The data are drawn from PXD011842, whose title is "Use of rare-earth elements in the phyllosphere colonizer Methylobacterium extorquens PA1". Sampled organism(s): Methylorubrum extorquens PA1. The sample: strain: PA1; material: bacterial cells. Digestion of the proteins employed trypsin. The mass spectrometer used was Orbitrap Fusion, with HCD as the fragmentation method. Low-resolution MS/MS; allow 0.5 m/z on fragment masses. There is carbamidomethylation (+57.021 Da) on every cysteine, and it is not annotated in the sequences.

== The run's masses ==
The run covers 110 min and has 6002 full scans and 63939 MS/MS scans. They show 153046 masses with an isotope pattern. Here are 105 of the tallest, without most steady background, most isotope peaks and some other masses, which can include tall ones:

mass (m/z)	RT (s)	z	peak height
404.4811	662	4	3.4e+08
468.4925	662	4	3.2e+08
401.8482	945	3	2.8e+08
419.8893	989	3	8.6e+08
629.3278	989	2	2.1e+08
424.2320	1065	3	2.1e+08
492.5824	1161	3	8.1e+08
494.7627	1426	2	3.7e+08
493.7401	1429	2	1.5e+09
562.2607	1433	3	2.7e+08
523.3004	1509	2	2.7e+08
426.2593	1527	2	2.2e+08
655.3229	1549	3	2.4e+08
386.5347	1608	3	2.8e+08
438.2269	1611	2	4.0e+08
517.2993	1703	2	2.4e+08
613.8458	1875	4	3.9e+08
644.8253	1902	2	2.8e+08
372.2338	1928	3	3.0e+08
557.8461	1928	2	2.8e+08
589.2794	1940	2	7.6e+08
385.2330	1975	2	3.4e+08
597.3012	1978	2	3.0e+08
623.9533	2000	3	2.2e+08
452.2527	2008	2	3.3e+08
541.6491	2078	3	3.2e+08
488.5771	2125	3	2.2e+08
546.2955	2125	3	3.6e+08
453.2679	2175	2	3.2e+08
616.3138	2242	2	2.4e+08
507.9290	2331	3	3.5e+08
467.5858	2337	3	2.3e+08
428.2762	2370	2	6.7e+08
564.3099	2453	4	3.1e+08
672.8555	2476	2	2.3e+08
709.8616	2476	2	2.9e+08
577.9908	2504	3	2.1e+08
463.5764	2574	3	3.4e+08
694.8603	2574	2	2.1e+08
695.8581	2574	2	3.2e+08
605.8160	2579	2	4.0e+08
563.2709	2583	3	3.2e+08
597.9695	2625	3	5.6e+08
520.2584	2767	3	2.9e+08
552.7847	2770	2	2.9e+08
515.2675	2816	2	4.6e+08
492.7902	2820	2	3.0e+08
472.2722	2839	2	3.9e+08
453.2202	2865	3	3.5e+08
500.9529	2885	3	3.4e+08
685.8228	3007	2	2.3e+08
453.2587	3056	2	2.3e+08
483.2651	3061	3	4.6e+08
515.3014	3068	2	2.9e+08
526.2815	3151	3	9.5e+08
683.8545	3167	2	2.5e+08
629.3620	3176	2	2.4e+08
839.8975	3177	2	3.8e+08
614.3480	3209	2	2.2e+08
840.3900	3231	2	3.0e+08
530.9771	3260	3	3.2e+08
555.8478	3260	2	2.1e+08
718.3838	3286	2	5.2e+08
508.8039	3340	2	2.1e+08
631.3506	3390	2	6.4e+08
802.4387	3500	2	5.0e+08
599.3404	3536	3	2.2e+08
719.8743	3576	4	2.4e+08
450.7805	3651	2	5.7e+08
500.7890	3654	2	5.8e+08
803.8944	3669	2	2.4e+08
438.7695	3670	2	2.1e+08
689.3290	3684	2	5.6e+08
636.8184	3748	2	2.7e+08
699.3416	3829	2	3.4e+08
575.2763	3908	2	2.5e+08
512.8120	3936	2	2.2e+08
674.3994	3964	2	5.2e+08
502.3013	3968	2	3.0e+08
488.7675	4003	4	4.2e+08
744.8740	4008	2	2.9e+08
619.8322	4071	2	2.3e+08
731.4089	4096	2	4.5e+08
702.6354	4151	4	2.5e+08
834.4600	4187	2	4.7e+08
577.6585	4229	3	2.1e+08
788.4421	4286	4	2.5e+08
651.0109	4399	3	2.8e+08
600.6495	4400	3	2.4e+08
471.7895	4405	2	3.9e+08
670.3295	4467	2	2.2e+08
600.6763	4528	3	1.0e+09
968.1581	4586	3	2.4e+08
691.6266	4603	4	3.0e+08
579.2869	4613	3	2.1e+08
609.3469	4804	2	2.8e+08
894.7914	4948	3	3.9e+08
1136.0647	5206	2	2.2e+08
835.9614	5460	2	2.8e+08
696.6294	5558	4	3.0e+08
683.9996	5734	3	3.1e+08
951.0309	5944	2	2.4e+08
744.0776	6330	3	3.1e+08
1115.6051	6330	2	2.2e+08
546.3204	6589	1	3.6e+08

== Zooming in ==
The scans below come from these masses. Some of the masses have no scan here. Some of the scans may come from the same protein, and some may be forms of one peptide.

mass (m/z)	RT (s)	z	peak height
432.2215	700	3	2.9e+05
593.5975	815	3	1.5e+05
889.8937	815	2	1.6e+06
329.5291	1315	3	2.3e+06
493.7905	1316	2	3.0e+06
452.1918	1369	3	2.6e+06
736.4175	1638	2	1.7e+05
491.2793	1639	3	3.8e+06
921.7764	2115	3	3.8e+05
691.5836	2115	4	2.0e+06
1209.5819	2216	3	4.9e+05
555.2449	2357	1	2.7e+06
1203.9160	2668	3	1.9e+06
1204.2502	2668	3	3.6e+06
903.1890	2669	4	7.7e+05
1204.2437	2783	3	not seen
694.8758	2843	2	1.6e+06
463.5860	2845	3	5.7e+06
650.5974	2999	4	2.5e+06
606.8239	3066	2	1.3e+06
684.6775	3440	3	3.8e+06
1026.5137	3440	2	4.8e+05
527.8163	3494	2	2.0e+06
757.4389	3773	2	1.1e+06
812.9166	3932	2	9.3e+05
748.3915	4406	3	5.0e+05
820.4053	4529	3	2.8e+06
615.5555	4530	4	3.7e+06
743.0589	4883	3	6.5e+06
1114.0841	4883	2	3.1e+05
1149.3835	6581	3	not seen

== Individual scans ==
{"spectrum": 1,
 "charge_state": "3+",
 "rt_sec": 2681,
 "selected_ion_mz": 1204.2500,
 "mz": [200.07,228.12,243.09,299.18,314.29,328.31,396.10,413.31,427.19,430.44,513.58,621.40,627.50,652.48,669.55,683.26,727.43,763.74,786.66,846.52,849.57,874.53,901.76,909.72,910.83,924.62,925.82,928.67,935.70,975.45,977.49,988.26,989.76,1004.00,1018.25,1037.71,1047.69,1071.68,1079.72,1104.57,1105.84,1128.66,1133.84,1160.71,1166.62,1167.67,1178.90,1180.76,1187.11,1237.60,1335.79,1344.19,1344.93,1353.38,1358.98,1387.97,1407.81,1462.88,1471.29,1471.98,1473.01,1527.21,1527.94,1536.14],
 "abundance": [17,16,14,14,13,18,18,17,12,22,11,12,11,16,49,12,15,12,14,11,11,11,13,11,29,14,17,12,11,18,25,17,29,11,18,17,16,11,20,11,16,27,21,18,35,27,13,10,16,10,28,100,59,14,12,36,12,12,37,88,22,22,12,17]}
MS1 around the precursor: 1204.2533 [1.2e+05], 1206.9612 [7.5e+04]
Plausible peptides:
- NLAGGQQPASPGTVGAMNNVGAGQGVGNKPGSDQTSSAK picked at isotope +1: low
- NLAGGQQPASPGTVGAMNNVGAGQGVGN[+0.9840]KPGSDQTSSAK: very low
- NLAGGQQPASPGTVGAMNN[+0.9840]VGAGQGVGNKPGSDQTSSAK: very low
- NLAGGQQPASPGTVGAMN[+0.9840]NVGAGQGVGNKPGSDQTSSAK: very low
Protein: Exopolysaccharide production protein YjbE (BK022_15175, A0A1S1P7Y3, Methylorubrum extorquens), if the peptide is right
Marked peaks for the leading candidate: 228.12 -> b2, 299.18 -> b3, 328.31 -> a4, 413.31 -> b5, 621.40 -> y6, 652.48 -> b7-NH3, 669.55 -> b7, 874.53 -> b19-H2O(2+), 924.62 -> b10, 977.49 -> y10, 988.26 -> b22-H2O(2+), 1105.84 -> y11, 1166.62 -> y25(2+), 1335.79 -> b15, 1471.29 -> y32(2+)

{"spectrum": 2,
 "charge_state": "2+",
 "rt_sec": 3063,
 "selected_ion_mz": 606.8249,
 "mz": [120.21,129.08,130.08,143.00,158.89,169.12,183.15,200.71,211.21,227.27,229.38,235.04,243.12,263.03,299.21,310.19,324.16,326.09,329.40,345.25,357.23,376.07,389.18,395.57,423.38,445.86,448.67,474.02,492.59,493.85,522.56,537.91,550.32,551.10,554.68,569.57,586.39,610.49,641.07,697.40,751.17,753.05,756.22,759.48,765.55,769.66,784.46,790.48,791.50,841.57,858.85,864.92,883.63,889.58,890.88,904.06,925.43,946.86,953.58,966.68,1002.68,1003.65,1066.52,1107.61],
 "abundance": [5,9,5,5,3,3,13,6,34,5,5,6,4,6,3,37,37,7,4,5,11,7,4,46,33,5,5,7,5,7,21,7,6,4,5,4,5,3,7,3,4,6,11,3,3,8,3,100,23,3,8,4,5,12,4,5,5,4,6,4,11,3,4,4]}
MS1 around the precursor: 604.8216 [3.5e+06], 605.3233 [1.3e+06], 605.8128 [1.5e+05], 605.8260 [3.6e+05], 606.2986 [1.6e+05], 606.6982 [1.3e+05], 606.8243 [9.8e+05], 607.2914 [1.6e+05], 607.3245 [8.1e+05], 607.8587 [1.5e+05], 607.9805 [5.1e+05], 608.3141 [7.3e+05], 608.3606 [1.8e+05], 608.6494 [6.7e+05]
Plausible peptides:
- LPLVPATEGCR: very low
Protein: 4-hydroxy-tetrahydrodipicolinate synthase (dapA, A0AAX3WB87, Methylorubrum extorquens), if the peptide is right
Marked peaks: 183.15 -> a2, 211.21 -> b2, 324.16 -> b3, 395.57 -> y7(2+), 423.38 -> b4, 790.48 -> y7, 791.50 -> y7+i, 889.58 -> y8, 1002.68 -> y9, 1003.65 -> y9+i

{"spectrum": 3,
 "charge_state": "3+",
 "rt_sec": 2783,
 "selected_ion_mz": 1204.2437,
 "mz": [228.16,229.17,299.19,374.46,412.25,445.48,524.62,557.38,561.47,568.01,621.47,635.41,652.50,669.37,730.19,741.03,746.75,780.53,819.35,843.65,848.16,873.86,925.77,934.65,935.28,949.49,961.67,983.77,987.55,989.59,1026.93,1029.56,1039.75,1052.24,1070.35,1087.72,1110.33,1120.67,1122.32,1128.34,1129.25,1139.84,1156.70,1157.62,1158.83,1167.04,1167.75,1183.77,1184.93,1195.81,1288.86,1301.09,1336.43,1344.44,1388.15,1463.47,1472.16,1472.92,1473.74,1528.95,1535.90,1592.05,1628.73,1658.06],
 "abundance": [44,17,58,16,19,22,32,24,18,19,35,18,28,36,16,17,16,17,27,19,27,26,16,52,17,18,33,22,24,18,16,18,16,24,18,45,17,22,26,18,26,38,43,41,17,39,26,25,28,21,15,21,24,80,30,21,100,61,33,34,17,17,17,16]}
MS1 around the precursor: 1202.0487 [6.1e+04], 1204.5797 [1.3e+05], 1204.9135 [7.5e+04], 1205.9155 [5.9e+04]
Plausible peptides:
- NLAGGQQPASPGTVGAMNNVGAGQGVGN[+0.9840]KPGSDQTSSAK: low
- NLAGGQQPASPGTVGAMNN[+0.9840]VGAGQGVGNKPGSDQTSSAK: very low
- NLAGGQQPASPGTVGAMN[+0.9840]NVGAGQGVGNKPGSDQTSSAK: very low
- NLAGGQQPASPGTVGAMNNVGAGQ[+0.9840]GVGNKPGSDQTSSAK: very low
The fragments leave the site open.
Protein: Exopolysaccharide production protein YjbE (BK022_15175, A0A1S1P7Y3, Methylorubrum extorquens)
Marked peaks for the leading candidate: 228.16 -> b2, 299.19 -> b3, 412.25 -> y8(2+), 621.47 -> y6, 669.37 -> b7, 819.35 -> b9-H2O, 873.86 -> y19(2+), 925.77 -> y30(3+), 949.49 -> y31(3+), 961.67 -> b21(2+), 1167.04 -> y25(2+), 1167.75 -> b26(2+), 1344.44 -> y29(2+), 1388.15 -> y30(2+), 1472.16 -> y32(2+), 1535.90 -> y33(2+), 1628.73 -> y35(2+)

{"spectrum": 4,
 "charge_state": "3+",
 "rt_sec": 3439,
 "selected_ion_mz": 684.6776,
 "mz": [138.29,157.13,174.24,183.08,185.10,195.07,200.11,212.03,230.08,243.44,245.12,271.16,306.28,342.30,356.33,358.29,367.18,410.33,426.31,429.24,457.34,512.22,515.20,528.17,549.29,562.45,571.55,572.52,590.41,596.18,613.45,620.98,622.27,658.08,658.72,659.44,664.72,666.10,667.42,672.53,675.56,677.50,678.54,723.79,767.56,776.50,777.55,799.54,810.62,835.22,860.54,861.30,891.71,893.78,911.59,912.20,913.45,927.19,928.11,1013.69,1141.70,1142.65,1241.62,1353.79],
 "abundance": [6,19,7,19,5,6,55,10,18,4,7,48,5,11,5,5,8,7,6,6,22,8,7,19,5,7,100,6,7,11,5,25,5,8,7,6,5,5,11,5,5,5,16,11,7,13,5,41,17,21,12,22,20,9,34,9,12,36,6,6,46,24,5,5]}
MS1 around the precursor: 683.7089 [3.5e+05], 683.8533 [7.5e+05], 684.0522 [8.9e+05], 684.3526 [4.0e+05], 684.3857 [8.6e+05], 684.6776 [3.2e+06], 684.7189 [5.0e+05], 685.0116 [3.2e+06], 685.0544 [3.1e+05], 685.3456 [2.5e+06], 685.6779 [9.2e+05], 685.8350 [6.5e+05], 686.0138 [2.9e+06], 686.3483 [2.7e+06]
Plausible peptides:
- AQALADELVPMHGEGSVTAR: very high
Protein: Putative 3-oxoacyl-[acyl-carrier-protein] reductase (FabG-like) (TK0001_0765, A0A2N9AJ21, Methylorubrum extorquens)
Marked peaks: 157.13 -> y1-H2O, 174.24 -> y3(2+), 183.08 -> b2-NH3, 200.11 -> b2, 271.16 -> b3, 356.33 -> a4, 367.18 -> b4-NH3, 429.24 -> y4-NH3, 457.34 -> y9(2+), 571.55 -> y11(2+), 590.41 -> y6, 620.98 -> y12(2+), 667.42 -> b13(2+), 677.50 -> y13(2+), 776.50 -> y8, 777.55 -> y8+i, 799.54 -> y15(2+), 835.22 -> y16(2+), 891.71 -> y17(2+), 911.59 -> b9, 913.45 -> y9, 927.19 -> y18(2+), 1141.70 -> y11, 1142.65 -> y11+i, 1353.79 -> y13

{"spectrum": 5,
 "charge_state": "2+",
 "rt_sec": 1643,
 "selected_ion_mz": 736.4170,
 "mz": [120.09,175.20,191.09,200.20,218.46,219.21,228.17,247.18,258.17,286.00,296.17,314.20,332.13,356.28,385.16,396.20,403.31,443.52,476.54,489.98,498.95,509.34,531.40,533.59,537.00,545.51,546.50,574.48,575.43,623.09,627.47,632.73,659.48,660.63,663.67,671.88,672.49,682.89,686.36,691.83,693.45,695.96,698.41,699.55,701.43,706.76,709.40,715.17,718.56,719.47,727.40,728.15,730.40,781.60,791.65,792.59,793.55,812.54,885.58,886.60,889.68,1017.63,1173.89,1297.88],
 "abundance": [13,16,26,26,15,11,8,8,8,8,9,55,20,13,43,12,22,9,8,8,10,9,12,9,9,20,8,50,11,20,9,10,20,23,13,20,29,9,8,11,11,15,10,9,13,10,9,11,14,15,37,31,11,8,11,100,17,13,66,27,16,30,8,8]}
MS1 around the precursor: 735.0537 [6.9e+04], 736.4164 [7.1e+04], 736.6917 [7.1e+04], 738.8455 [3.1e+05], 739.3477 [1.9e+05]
Plausible peptides:
- NIAGVKDATAKIDR: very high
Protein: 4-hydroxy-tetrahydrodipicolinate synthase (dapA, A0AAX3WB87, Methylorubrum extorquens)
Marked peaks: 175.20 -> y1, 200.20 -> a2, 228.17 -> b2, 356.28 -> b4, 385.16 -> b8(2+) or y3-H2O, 403.31 -> y3, 509.34 -> y9(2+), 531.40 -> y4, 623.09 -> y12(2+), 686.36 -> y6-NH3, 698.41 -> b7, 727.40 -> parent-H2O(2+), 889.68 -> y8, 1017.63 -> y9, 1173.89 -> y11, 1297.88 -> b13

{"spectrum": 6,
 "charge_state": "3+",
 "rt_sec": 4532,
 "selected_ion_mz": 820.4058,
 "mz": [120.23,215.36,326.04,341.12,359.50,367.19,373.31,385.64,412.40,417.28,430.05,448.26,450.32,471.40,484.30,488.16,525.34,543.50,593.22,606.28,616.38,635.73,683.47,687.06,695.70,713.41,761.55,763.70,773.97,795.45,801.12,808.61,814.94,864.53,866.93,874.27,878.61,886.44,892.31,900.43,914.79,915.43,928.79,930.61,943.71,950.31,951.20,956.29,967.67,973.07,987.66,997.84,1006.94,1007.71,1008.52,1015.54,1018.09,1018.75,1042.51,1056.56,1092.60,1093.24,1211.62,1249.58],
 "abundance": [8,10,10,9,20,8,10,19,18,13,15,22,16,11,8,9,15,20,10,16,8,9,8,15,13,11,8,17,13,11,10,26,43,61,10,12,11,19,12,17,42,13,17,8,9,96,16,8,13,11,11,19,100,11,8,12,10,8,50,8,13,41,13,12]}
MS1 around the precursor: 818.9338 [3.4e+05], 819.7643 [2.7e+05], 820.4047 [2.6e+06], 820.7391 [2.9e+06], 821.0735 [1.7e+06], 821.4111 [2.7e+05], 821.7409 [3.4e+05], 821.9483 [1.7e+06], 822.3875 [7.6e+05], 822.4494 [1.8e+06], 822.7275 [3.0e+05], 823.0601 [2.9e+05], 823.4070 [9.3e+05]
Plausible peptides:
- GSMTALATPFRDGEFDELAFRK: high
Protein: 4-hydroxy-tetrahydrodipicolinate synthase (dapA, A0AAX3WB87, Methylorubrum extorquens)
Marked peaks: 120.23 -> immonium F, 367.19 -> b8(2+), 448.26 -> b5, 450.32 -> y3, 763.70 -> y6, 878.61 -> y7, 914.79 -> y15(2+), 950.31 -> y16(2+), 1006.94 -> y17(2+), 1042.51 -> y18(2+), 1092.60 -> y19(2+), 1211.62 -> y10

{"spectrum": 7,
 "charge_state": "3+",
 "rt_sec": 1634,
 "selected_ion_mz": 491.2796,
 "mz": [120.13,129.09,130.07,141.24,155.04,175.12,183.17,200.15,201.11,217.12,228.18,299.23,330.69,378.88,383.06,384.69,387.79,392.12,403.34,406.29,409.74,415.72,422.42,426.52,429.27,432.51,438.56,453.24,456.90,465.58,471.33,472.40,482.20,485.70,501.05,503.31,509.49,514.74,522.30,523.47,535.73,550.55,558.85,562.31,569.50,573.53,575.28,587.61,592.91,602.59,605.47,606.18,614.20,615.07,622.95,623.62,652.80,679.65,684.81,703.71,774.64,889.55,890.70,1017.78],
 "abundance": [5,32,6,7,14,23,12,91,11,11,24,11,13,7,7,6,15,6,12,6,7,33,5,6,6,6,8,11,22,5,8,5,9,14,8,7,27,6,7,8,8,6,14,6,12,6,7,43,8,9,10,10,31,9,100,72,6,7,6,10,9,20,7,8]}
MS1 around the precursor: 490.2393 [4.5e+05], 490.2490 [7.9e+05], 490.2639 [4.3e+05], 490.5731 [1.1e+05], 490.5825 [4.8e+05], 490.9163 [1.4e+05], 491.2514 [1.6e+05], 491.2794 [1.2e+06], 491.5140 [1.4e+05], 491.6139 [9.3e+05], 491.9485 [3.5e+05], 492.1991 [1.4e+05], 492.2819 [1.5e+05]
The same neutral mass as scan 5, in a different charge state and at about the same time. Recurring here: scan 5's b2, y1, y3, y8, y9(2+) and y12(2+).
Plausible peptides:
- NIAGVKDATAKIDR: very high
Protein: 4-hydroxy-tetrahydrodipicolinate synthase (dapA, A0AAX3WB87, Methylorubrum extorquens)
Marked peaks: 175.12 -> y1, 200.15 -> a2, 228.18 -> b2, 299.23 -> b3, 378.88 -> y7-H2O(2+), 387.79 -> y7(2+), 403.34 -> y3, 415.72 -> y12(3+), 471.33 -> b10(2+), 485.70 -> parent-H2O(3+), 509.49 -> y9(2+), 558.85 -> y10(2+), 587.61 -> y11(2+), 622.95 -> y12(2+), 679.65 -> y13(2+), 774.64 -> y7, 889.55 -> y8, 890.70 -> y8+i

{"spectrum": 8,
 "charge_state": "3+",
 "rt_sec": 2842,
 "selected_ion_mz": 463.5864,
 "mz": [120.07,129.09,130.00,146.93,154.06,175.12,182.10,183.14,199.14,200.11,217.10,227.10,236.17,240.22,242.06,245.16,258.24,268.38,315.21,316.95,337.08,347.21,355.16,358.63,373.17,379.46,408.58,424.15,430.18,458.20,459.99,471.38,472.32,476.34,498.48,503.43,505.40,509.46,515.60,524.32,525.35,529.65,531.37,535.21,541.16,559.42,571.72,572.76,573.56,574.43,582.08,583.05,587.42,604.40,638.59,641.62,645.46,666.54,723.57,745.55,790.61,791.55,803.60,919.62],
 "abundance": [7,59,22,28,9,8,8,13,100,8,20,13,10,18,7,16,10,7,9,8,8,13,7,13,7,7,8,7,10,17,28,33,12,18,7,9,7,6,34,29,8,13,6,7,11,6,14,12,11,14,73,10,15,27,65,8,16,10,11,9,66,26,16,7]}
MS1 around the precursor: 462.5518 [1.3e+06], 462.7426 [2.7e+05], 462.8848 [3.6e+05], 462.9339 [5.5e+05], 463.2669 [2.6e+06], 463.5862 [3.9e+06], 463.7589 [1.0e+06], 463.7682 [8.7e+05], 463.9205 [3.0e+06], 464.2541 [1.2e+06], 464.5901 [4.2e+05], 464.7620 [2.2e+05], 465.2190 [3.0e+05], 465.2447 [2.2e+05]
Plausible peptides:
- LIDEKWQESLK: very high
Protein: Putative general stress protein (BK022_09425, A0A1S1PA54, Methylorubrum extorquens)
Marked peaks: 129.09 -> y1-H2O, 199.14 -> a2, 227.10 -> b2, 347.21 -> y3, 459.99 -> y7(2+), 471.38 -> b4, 472.32 -> b4+i, 476.34 -> y4, 524.32 -> y8(2+), 582.08 -> y9(2+), 604.40 -> y5, 638.59 -> y10(2+), 790.61 -> y6, 791.55 -> y6+i

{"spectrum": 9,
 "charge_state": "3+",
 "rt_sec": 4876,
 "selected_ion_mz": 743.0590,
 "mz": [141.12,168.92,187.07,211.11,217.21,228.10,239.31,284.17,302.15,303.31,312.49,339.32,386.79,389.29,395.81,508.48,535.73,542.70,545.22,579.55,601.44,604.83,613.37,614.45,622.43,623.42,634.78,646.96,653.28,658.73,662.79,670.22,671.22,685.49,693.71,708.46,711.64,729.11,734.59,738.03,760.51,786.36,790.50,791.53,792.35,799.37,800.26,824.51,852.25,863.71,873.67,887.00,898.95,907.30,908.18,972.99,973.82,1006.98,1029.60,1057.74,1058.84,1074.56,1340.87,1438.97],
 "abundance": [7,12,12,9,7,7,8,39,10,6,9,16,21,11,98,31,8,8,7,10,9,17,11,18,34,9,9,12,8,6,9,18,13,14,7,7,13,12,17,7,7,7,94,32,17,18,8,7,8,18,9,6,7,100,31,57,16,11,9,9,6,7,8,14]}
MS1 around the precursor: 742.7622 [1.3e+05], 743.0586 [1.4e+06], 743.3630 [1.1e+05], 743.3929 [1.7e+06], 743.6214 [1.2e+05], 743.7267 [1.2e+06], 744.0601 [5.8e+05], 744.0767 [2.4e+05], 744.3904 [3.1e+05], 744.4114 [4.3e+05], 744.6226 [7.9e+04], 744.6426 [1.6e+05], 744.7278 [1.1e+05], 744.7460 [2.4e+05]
Plausible peptides:
- LGLMSEEVRLPLVPATEGCR: very high
Protein: 4-hydroxy-tetrahydrodipicolinate synthase (dapA, A0AAX3WB87, Methylorubrum extorquens)
Marked peaks: 284.17 -> b3, 395.81 -> y7(2+), 508.48 -> b9(2+), 613.37 -> b6-H2O or b11(2+), 622.43 -> y5, 623.42 -> y5+i, 670.22 -> b12(2+), 734.59 -> y13(2+), 760.51 -> b7, 790.50 -> y7, 791.53 -> y7+i, 799.37 -> y14(2+), 863.71 -> y15(2+), 907.30 -> y16(2+), 1057.74 -> y19(2+)

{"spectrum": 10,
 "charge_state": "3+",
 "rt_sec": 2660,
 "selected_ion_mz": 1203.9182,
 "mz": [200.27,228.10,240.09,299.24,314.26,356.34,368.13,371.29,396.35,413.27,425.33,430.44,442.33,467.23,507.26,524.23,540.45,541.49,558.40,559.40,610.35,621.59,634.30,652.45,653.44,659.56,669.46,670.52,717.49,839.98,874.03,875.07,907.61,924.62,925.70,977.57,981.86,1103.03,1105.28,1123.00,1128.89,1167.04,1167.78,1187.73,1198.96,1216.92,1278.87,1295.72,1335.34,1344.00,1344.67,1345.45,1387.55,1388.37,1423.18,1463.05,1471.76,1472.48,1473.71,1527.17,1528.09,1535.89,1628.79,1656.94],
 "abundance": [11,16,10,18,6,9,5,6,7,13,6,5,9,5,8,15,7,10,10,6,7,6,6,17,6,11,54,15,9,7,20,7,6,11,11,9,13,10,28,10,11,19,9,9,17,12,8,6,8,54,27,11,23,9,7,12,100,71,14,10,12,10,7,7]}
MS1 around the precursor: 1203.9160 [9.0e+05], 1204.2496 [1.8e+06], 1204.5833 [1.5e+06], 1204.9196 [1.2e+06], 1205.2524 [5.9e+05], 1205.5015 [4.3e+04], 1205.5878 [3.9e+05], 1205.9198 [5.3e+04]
Plausible peptides:
- NLAGGQQPASPGTVGAMNNVGAGQGVGNKPGSDQTSSAK: high
Protein: Exopolysaccharide production protein YjbE (BK022_15175, A0A1S1P7Y3, Methylorubrum extorquens)
Marked peaks: 200.27 -> a2 or y2-H2O, 228.10 -> b2, 299.24 -> b3, 356.34 -> b4, 396.35 -> b5-NH3, 413.27 -> b5, 524.23 -> b6-NH3, 541.49 -> b6, 621.59 -> y6, 652.45 -> b7-NH3, 653.44 -> b7-NH3+i, 669.46 -> b7, 670.52 -> b7+i, 907.61 -> b10-NH3, 924.62 -> b10, 977.57 -> y10, 1167.04 -> y25(2+), 1167.78 -> b26(2+), 1278.87 -> b14, 1344.00 -> y29(2+), 1387.55 -> y30(2+)

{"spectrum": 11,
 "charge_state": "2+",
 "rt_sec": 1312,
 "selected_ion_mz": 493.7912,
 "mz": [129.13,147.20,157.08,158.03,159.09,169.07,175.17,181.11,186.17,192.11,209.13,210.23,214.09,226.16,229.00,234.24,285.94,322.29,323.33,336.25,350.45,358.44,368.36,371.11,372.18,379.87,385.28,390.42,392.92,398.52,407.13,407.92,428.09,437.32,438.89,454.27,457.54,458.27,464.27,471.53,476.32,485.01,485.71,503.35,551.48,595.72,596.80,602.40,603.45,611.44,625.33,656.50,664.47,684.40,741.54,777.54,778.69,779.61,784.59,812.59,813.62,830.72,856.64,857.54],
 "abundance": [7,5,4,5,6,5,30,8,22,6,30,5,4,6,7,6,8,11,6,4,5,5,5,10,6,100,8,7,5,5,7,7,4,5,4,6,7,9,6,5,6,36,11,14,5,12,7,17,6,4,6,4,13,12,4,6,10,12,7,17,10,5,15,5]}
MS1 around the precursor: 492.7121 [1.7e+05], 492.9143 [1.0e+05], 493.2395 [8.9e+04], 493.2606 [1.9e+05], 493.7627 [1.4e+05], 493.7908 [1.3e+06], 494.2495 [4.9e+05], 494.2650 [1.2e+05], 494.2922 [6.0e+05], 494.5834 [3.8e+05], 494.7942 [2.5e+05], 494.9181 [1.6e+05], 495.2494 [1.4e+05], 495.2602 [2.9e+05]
Plausible peptides:
- IDRVSLQR: high
Protein: 4-hydroxy-tetrahydrodipicolinate synthase (dapA, A0AAX3WB87, Methylorubrum extorquens)
Marked peaks: 175.17 -> y1, 368.36 -> b3-NH3, 379.87 -> y6(2+), 385.28 -> b3, 437.32 -> y7(2+), 485.01 -> parent-H2O(2+), 503.35 -> y4, 602.40 -> y5, 603.45 -> y5+i, 656.50 -> a6, 684.40 -> b6, 741.54 -> y6-NH3, 812.59 -> b7, 813.62 -> b7+i

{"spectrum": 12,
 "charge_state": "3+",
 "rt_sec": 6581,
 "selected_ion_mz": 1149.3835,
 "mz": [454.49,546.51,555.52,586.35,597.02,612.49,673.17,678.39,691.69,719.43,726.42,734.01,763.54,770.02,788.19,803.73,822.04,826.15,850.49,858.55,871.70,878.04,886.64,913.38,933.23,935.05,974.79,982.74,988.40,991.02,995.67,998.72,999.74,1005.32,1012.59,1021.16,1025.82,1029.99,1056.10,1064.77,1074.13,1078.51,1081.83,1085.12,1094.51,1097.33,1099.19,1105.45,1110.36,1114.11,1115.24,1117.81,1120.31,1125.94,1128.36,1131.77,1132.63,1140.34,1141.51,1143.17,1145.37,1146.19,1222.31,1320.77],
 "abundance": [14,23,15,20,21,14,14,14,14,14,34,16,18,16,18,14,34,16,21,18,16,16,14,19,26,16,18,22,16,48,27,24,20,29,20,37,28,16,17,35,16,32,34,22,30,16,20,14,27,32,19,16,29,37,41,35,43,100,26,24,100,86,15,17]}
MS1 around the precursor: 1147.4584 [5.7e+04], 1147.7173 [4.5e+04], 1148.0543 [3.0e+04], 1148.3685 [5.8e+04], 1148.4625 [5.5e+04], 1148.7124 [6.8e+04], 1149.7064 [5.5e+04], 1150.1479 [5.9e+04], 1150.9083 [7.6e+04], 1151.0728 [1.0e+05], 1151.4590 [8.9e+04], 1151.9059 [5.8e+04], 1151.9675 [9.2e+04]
Plausible peptides: no reliable match

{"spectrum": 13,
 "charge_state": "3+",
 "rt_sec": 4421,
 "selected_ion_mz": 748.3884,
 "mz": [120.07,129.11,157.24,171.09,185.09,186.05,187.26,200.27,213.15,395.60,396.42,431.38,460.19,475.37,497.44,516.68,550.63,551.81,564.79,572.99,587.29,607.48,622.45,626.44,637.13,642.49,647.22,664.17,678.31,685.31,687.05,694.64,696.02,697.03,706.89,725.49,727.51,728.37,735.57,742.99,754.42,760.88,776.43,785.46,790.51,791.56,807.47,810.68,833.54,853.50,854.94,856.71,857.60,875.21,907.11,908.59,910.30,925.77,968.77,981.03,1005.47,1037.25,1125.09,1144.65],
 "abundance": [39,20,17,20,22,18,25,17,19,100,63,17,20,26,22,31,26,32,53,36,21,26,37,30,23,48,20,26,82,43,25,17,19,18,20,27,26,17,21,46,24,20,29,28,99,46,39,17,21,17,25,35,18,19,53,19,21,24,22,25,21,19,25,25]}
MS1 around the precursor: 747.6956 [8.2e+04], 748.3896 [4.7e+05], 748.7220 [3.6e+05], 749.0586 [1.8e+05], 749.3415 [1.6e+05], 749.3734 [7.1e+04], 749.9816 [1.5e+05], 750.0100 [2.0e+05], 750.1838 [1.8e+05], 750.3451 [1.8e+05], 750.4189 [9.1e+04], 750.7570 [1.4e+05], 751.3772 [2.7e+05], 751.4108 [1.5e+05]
Compared with scan 9, this peptide measures about 15.99 Da heavier. Shared peaks include that scan's y5, y7 and y16(2+). Shifted by that mass, divided by the ion's charge: that scan's b7 to 776.43, b9(2+) to 516.68, b12(2+) to 678.31.
Plausible peptides:
- LGLM[+15.9949]SEEVRLPLVPATEGCR: very high
Protein: 4-hydroxy-tetrahydrodipicolinate synthase (dapA, A0AAX3WB87, Methylorubrum extorquens)
Marked peaks: 157.24 -> y1-H2O, 171.09 -> b2, 431.38 -> b4, 516.68 -> b9(2+), 550.63 -> y10(2+), 572.99 -> b10(2+), 622.45 -> y5, 678.31 -> b12(2+), 685.31 -> y12(2+), 727.51 -> b13(2+), 776.43 -> b7, 790.51 -> y7, 791.56 -> y7+i, 907.11 -> y16(2+), 1037.25 -> y18(2+), 1144.65 -> b10

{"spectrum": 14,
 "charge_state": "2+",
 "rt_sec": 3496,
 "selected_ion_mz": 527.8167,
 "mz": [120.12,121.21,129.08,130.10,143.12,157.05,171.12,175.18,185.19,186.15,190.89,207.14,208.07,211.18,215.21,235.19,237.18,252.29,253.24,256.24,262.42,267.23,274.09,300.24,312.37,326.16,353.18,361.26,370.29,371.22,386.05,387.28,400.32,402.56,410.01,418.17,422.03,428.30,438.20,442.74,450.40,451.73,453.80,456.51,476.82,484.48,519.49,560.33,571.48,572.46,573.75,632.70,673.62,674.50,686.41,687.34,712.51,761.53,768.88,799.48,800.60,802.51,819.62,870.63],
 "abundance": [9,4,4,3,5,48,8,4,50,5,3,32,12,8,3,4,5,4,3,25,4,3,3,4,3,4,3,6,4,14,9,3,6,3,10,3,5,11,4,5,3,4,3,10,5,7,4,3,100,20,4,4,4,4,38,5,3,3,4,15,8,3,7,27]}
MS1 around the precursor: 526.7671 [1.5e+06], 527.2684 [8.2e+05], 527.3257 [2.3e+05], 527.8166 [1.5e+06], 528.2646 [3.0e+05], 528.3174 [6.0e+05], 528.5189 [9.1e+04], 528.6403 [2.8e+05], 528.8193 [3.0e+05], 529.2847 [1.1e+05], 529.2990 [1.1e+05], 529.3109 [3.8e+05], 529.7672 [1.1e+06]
Plausible peptides:
- LAALDPIVSR: very high
Protein: Efflux RND transporter periplasmic adaptor subunit (KEC54_24265, A0AAX3WFZ7, Methylorubrum extorquens)
Marked peaks: 157.05 -> a2 or y1-H2O, 175.18 -> y1, 185.19 -> b2, 256.24 -> b3, 361.26 -> y3, 400.32 -> y7(2+), 484.48 -> b5, 571.48 -> y5, 572.46 -> y5+i, 686.41 -> y6, 687.34 -> y6+i, 799.48 -> y7, 800.60 -> y7+i, 870.63 -> y8

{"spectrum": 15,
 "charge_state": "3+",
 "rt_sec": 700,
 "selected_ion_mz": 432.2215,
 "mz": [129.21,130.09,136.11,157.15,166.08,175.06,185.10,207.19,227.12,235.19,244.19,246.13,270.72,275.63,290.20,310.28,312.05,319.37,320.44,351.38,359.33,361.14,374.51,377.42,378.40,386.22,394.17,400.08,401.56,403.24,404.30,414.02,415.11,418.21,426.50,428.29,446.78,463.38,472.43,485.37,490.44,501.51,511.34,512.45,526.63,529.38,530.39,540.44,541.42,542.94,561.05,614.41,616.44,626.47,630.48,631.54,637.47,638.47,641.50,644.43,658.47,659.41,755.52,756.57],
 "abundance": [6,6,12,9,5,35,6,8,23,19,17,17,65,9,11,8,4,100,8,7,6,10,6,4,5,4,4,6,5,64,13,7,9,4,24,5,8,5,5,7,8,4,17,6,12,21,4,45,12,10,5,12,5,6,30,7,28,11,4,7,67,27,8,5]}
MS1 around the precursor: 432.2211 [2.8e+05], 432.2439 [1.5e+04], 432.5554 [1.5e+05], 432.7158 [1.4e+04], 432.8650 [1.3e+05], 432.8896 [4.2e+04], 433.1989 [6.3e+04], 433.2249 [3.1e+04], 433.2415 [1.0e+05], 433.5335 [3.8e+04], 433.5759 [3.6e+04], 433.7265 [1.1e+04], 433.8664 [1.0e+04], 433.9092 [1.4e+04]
Plausible peptides:
- SRPSTEPHLDR: very high
Protein: EAL domain-containing protein (KEC54_05020, A0AAX3WJI3, Methylorubrum extorquens)
Marked peaks: 157.15 -> y1-H2O, 175.06 -> y1, 227.12 -> b2-NH3, 244.19 -> b2, 270.72 -> y4(2+), 290.20 -> y2, 319.37 -> y5(2+), 378.40 -> b7(2+), 403.24 -> y3, 404.30 -> y3+i, 426.50 -> parent-H2O(3+), 428.29 -> b4, 446.78 -> b8(2+), 511.34 -> b5-H2O, 512.45 -> b5-H2O+i, 526.63 -> y9(2+), 529.38 -> b5, 530.39 -> b5+i, 540.44 -> y4, 541.42 -> y4+i, 561.05 -> b10(2+), 637.47 -> y5, 638.47 -> y5+i, 658.47 -> b6, 659.41 -> b6+i, 755.52 -> b7, 756.57 -> b7+i

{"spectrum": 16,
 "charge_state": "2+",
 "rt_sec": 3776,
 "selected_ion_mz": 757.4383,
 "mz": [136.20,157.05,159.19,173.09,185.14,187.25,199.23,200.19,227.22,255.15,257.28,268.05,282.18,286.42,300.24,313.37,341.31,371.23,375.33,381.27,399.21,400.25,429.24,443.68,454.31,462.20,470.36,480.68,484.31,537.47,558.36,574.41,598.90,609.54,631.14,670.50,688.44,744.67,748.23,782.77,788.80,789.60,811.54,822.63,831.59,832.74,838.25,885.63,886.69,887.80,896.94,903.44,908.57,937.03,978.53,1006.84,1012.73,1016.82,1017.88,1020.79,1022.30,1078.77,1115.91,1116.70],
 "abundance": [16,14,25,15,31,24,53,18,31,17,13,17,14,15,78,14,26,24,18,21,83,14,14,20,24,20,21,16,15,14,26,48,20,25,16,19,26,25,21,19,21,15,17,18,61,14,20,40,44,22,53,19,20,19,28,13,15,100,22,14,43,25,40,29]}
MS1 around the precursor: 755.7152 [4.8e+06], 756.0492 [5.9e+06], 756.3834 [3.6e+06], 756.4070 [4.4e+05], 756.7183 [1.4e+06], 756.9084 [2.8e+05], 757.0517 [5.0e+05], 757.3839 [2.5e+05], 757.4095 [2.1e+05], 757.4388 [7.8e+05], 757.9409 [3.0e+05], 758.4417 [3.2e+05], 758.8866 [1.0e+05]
Plausible peptides:
- SVLVVGGASGLGAATVR: very high
Protein: Putative 3-oxoacyl-[acyl-carrier-protein] reductase (FabG-like) (TK0001_0765, A0A2N9AJ21, Methylorubrum extorquens)
Marked peaks: 159.19 -> a2, 187.25 -> b2, 257.28 -> y2-NH3, 282.18 -> b3-H2O, 300.24 -> b3, 371.23 -> a4, 375.33 -> y3, 381.27 -> b4-H2O, 399.21 -> b4, 400.25 -> b4+i, 470.36 -> a5, 537.47 -> b6-H2O, 574.41 -> y6, 670.50 -> y7-NH3, 744.67 -> y8, 831.59 -> y9, 832.74 -> y9+i, 1016.82 -> y12, 1017.88 -> y12+i, 1115.91 -> y13

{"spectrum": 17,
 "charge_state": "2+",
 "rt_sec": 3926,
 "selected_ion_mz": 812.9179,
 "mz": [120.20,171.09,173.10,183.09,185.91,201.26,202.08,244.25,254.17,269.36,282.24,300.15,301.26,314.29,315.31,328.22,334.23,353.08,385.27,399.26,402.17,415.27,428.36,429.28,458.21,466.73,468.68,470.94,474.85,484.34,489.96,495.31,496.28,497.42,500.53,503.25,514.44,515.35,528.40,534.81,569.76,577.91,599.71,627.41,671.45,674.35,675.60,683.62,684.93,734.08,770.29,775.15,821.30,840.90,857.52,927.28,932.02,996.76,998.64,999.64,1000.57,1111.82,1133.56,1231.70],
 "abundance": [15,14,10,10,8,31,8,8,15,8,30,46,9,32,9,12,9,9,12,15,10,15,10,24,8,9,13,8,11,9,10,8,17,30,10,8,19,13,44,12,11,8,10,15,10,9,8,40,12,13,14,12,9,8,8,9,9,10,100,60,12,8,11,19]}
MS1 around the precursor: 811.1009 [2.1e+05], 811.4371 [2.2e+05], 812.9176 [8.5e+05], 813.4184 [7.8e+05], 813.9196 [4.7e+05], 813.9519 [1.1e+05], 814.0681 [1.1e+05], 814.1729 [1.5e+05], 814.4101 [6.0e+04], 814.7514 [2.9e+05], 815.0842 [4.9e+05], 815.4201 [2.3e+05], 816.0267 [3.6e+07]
Plausible peptides:
- EAVVDIPETPAGAMPK: very high
Protein: Efflux RND transporter periplasmic adaptor subunit (KEC54_24265, A0AAX3WFZ7, Methylorubrum extorquens)
Marked peaks: 173.10 -> a2, 183.09 -> b2-H2O, 201.26 -> b2, 244.25 -> y2, 282.24 -> b3-H2O, 300.15 -> b3, 399.26 -> b4, 428.36 -> y4-H2O, 429.28 -> y4-NH3, 496.28 -> b5-H2O, 503.25 -> y5, 514.44 -> b5, 627.41 -> b6, 671.45 -> y7, 998.64 -> y10, 999.64 -> y10+i, 1111.82 -> y11

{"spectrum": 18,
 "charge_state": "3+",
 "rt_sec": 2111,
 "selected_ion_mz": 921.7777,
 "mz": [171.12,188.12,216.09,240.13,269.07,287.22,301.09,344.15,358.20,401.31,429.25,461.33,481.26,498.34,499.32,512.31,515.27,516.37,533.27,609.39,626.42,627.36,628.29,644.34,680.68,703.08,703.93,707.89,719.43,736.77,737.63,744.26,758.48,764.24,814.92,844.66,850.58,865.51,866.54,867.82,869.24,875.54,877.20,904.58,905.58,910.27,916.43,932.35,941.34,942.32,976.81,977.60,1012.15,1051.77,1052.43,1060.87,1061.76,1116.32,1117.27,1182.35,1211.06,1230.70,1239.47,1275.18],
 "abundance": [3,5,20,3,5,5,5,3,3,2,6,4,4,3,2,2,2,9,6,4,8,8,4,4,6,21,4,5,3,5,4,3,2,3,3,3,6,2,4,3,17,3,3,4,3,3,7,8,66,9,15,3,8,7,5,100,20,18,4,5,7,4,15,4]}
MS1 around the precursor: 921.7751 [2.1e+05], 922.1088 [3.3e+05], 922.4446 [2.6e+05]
Plausible peptides:
- NTAGGDQPAAPGTVGAMNAAGHDQKLGEK: high
Protein: Exopolysaccharide production protein YjbE (BK022_15175, A0A1S1P7Y3, Methylorubrum extorquens)
Marked peaks: 188.12 -> a2, 216.09 -> b2, 287.22 -> b3, 344.15 -> b4, 401.31 -> b5, 429.25 -> y4-NH3, 516.37 -> b6, 644.34 -> b7, 941.34 -> y19(2+), 976.81 -> y20(2+), 1012.15 -> y21(2+), 1060.87 -> y22(2+), 1182.35 -> y24(2+), 1239.47 -> y26(2+)

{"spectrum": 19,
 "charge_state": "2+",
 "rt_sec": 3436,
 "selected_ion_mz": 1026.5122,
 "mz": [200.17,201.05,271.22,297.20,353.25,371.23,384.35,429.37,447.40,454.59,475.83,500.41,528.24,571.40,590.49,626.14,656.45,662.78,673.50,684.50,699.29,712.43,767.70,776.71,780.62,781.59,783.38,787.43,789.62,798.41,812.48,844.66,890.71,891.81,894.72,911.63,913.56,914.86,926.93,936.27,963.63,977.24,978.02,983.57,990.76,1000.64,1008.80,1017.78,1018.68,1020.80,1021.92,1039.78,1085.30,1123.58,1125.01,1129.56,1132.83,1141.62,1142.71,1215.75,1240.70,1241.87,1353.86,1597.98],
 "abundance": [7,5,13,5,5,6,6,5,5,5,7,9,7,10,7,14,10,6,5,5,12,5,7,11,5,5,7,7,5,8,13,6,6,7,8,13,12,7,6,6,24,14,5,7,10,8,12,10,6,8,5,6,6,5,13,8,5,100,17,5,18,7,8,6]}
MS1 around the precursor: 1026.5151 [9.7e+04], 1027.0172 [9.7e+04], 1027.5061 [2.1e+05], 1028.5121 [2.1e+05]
Same neutral mass as scan 4, in a different charge state and at about the same time. Recurring here: that scan's b2, b3, b9, y6, y9, y11, y11(2+) and y13.
Plausible peptides:
- AQALADELVPMHGEGSVTAR: very high
Protein: Putative 3-oxoacyl-[acyl-carrier-protein] reductase (FabG-like) (TK0001_0765, A0A2N9AJ21, Methylorubrum extorquens)
Marked peaks: 200.17 -> b2, 271.22 -> b3, 384.35 -> b4, 429.37 -> y4-NH3, 571.40 -> y11(2+), 590.49 -> y6, 699.29 -> b7, 812.48 -> b8, 911.63 -> b9, 913.56 -> y9, 1008.80 -> b10, 1017.78 -> parent-H2O(2+), 1123.58 -> y11-H2O, 1141.62 -> y11, 1142.71 -> y11+i, 1240.70 -> y12, 1241.87 -> y12+i, 1353.86 -> y13, 1597.98 -> y15

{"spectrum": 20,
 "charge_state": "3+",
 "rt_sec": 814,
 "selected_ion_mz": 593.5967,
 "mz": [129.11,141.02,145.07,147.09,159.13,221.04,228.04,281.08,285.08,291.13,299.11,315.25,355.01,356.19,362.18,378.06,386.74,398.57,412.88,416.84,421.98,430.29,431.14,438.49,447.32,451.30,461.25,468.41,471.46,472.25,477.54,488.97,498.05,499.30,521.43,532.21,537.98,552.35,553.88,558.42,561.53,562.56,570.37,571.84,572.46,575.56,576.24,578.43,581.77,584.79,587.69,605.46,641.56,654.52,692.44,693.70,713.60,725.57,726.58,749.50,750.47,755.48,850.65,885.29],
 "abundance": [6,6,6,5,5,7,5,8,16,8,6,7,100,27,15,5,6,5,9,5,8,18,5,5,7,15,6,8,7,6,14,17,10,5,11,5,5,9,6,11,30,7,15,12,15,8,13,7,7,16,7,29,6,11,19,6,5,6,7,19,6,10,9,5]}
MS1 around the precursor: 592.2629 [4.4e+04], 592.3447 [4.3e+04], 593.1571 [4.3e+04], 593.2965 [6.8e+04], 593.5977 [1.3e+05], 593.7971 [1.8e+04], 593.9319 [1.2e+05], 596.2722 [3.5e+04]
Plausible peptides:
- APGDSAAANSSTGSGADAGSK: very high
Protein: Exopolysaccharide production protein YjbE (BK022_15175, A0A1S1P7Y3, Methylorubrum extorquens)
Marked peaks: 412.88 -> b10-H2O(2+), 421.98 -> b10(2+), 499.30 -> b6, 552.35 -> b7-H2O, 570.37 -> b7, 605.46 -> y7, 692.44 -> y8, 749.50 -> y9, 750.47 -> y9+i, 755.48 -> b9, 850.65 -> y10

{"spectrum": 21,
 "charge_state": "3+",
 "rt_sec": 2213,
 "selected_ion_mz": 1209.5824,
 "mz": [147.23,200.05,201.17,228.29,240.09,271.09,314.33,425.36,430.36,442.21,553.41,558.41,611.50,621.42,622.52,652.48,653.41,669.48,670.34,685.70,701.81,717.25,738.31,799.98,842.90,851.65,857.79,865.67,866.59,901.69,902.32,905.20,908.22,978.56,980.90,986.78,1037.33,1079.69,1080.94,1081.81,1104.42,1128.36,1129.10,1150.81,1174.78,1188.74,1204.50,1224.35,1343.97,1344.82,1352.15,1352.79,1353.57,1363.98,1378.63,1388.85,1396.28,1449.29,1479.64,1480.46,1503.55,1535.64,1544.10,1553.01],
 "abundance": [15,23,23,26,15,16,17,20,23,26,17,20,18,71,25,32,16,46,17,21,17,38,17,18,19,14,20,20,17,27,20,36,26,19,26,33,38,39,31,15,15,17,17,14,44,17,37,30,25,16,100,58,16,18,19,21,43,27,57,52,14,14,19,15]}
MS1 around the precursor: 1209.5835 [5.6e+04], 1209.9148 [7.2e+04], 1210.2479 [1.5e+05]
Plausible peptides:
- NLAGGQQPASPGTVGAM[+15.9949]NNVGAGQGVGNKPGSDQ[+0.9840]TSSAK: very low
- NLAGGQQPASPGTVGAM[+15.9949]NNVGAGQGVGN[+0.9840]KPGSDQTSSAK: very low
- NLAGGQQPASPGTVGAM[+15.9949]NNVGAGQGVGNKPGSDQTSSAK picked at isotope +1: very low
Protein: Exopolysaccharide production protein YjbE (BK022_15175, A0A1S1P7Y3, Methylorubrum extorquens), if the peptide is right
Marked peaks for the leading candidate: 147.23 -> y1, 201.17 -> y2-NH3, 228.29 -> b2, 652.48 -> b7-NH3, 653.41 -> b7-NH3+i, 669.48 -> b7, 670.34 -> b7+i, 978.56 -> y10, 980.90 -> y21(2+), 1037.33 -> y22(2+), 1204.50 -> b27(2+), 1224.35 -> y26(2+), 1352.15 -> y29(2+), 1388.85 -> b16-H2O, 1479.64 -> y32(2+), 1503.55 -> b33(2+), 1544.10 -> y33(2+)

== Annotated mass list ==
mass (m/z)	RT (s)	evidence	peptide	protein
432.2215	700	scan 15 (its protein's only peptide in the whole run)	SRPSTEPHLDR	EAL domain-containing protein (A0AAX3WJI3) (rests on one peptide)
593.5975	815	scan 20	APGDSAAANSSTGSGADAGSK	Exopolysaccharide production protein YjbE (A0A1S1P7Y3)
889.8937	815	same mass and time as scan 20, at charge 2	APGDSAAANSSTGSGADAGSK	Exopolysaccharide production protein YjbE (A0A1S1P7Y3)
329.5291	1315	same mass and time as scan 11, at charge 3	IDRVSLQR	dapA
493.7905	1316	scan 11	IDRVSLQR	dapA
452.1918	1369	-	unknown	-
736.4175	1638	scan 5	NIAGVKDATAKIDR	dapA
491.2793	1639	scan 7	NIAGVKDATAKIDR	dapA
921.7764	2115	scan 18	NTAGGDQPAAPGTVGAMNAAGHDQKLGEK	Exopolysaccharide production protein YjbE (A0A1S1P7Y3)
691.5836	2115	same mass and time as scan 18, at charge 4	NTAGGDQPAAPGTVGAMNAAGHDQKLGEK	Exopolysaccharide production protein YjbE (A0A1S1P7Y3)
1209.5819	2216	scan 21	NLAGGQQPASPGTVGAM[+15.9949]NNVGAGQGVGNKPGSDQ[+0.9840]TSSAK (only a guess)	Exopolysaccharide production protein YjbE (A0A1S1P7Y3), if the peptide is right
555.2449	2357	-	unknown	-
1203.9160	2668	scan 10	NLAGGQQPASPGTVGAMNNVGAGQGVGNKPGSDQTSSAK	Exopolysaccharide production protein YjbE (A0A1S1P7Y3)
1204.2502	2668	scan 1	NLAGGQQPASPGTVGAMNNVGAGQGVGNKPGSDQTSSAK picked at isotope +1 (only a guess)	Exopolysaccharide production protein YjbE (A0A1S1P7Y3), if the peptide is right
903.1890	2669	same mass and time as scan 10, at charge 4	NLAGGQQPASPGTVGAMNNVGAGQGVGNKPGSDQTSSAK	Exopolysaccharide production protein YjbE (A0A1S1P7Y3)
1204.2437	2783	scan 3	NLAGGQQPASPGTVGAMNNVGAGQGVGN[+0.9840]KPGSDQTSSAK (site uncertain)	Exopolysaccharide production protein YjbE (A0A1S1P7Y3)
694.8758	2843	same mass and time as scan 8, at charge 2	LIDEKWQESLK	Putative general stress protein (A0A1S1PA54)
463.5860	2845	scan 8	LIDEKWQESLK	Putative general stress protein (A0A1S1PA54)
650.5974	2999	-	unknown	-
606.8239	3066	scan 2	LPLVPATEGCR (only a guess)	dapA, if the peptide is right
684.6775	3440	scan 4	AQALADELVPMHGEGSVTAR	Putative 3-oxoacyl-[acyl-carrier-protein] reductase (FabG-like) (A0A2N9AJ21)
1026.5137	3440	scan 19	AQALADELVPMHGEGSVTAR	Putative 3-oxoacyl-[acyl-carrier-protein] reductase (FabG-like) (A0A2N9AJ21)
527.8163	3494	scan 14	LAALDPIVSR	Efflux RND transporter periplasmic adaptor subunit (A0AAX3WFZ7)
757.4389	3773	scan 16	SVLVVGGASGLGAATVR	Putative 3-oxoacyl-[acyl-carrier-protein] reductase (FabG-like) (A0A2N9AJ21)
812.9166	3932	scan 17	EAVVDIPETPAGAMPK	Efflux RND transporter periplasmic adaptor subunit (A0AAX3WFZ7)
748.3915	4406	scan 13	LGLM[+15.9949]SEEVRLPLVPATEGCR	dapA
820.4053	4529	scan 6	GSMTALATPFRDGEFDELAFRK	dapA
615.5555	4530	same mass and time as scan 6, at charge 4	GSMTALATPFRDGEFDELAFRK	dapA
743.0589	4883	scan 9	LGLMSEEVRLPLVPATEGCR	dapA
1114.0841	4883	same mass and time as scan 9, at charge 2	LGLMSEEVRLPLVPATEGCR	dapA
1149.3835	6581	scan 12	unknown	-

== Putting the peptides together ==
- Scans 3, 10, 18 and 20: 3 peptides of Exopolysaccharide production protein YjbE (BK022_15175, A0A1S1P7Y3, Methylorubrum extorquens). These scans cover residues 34-122 of its 128 residues. Scans 1 and 21 may belong here too.
- Scans 4, 16 and 19: 2 peptides of Putative 3-oxoacyl-[acyl-carrier-protein] reductase (FabG-like) (TK0001_0765, A0A2N9AJ21, Methylorubrum extorquens). These scans cover residues 11-27 and 47-66 of its 257 residues.
- Scans 5, 6, 7, 9, 11 and 13: 4 peptides of 4-hydroxy-tetrahydrodipicolinate synthase (dapA, A0AAX3WB87, Methylorubrum extorquens). These scans cover residues 10-31, 161-179 and 264-283 of its 296 residues. Scan 2 may belong here too.
- Scans 14 and 17: 2 peptides of Efflux RND transporter periplasmic adaptor subunit (KEC54_24265, A0AAX3WFZ7, Methylorubrum extorquens). These scans cover residues 88-97 and 206-221 of its 383 residues.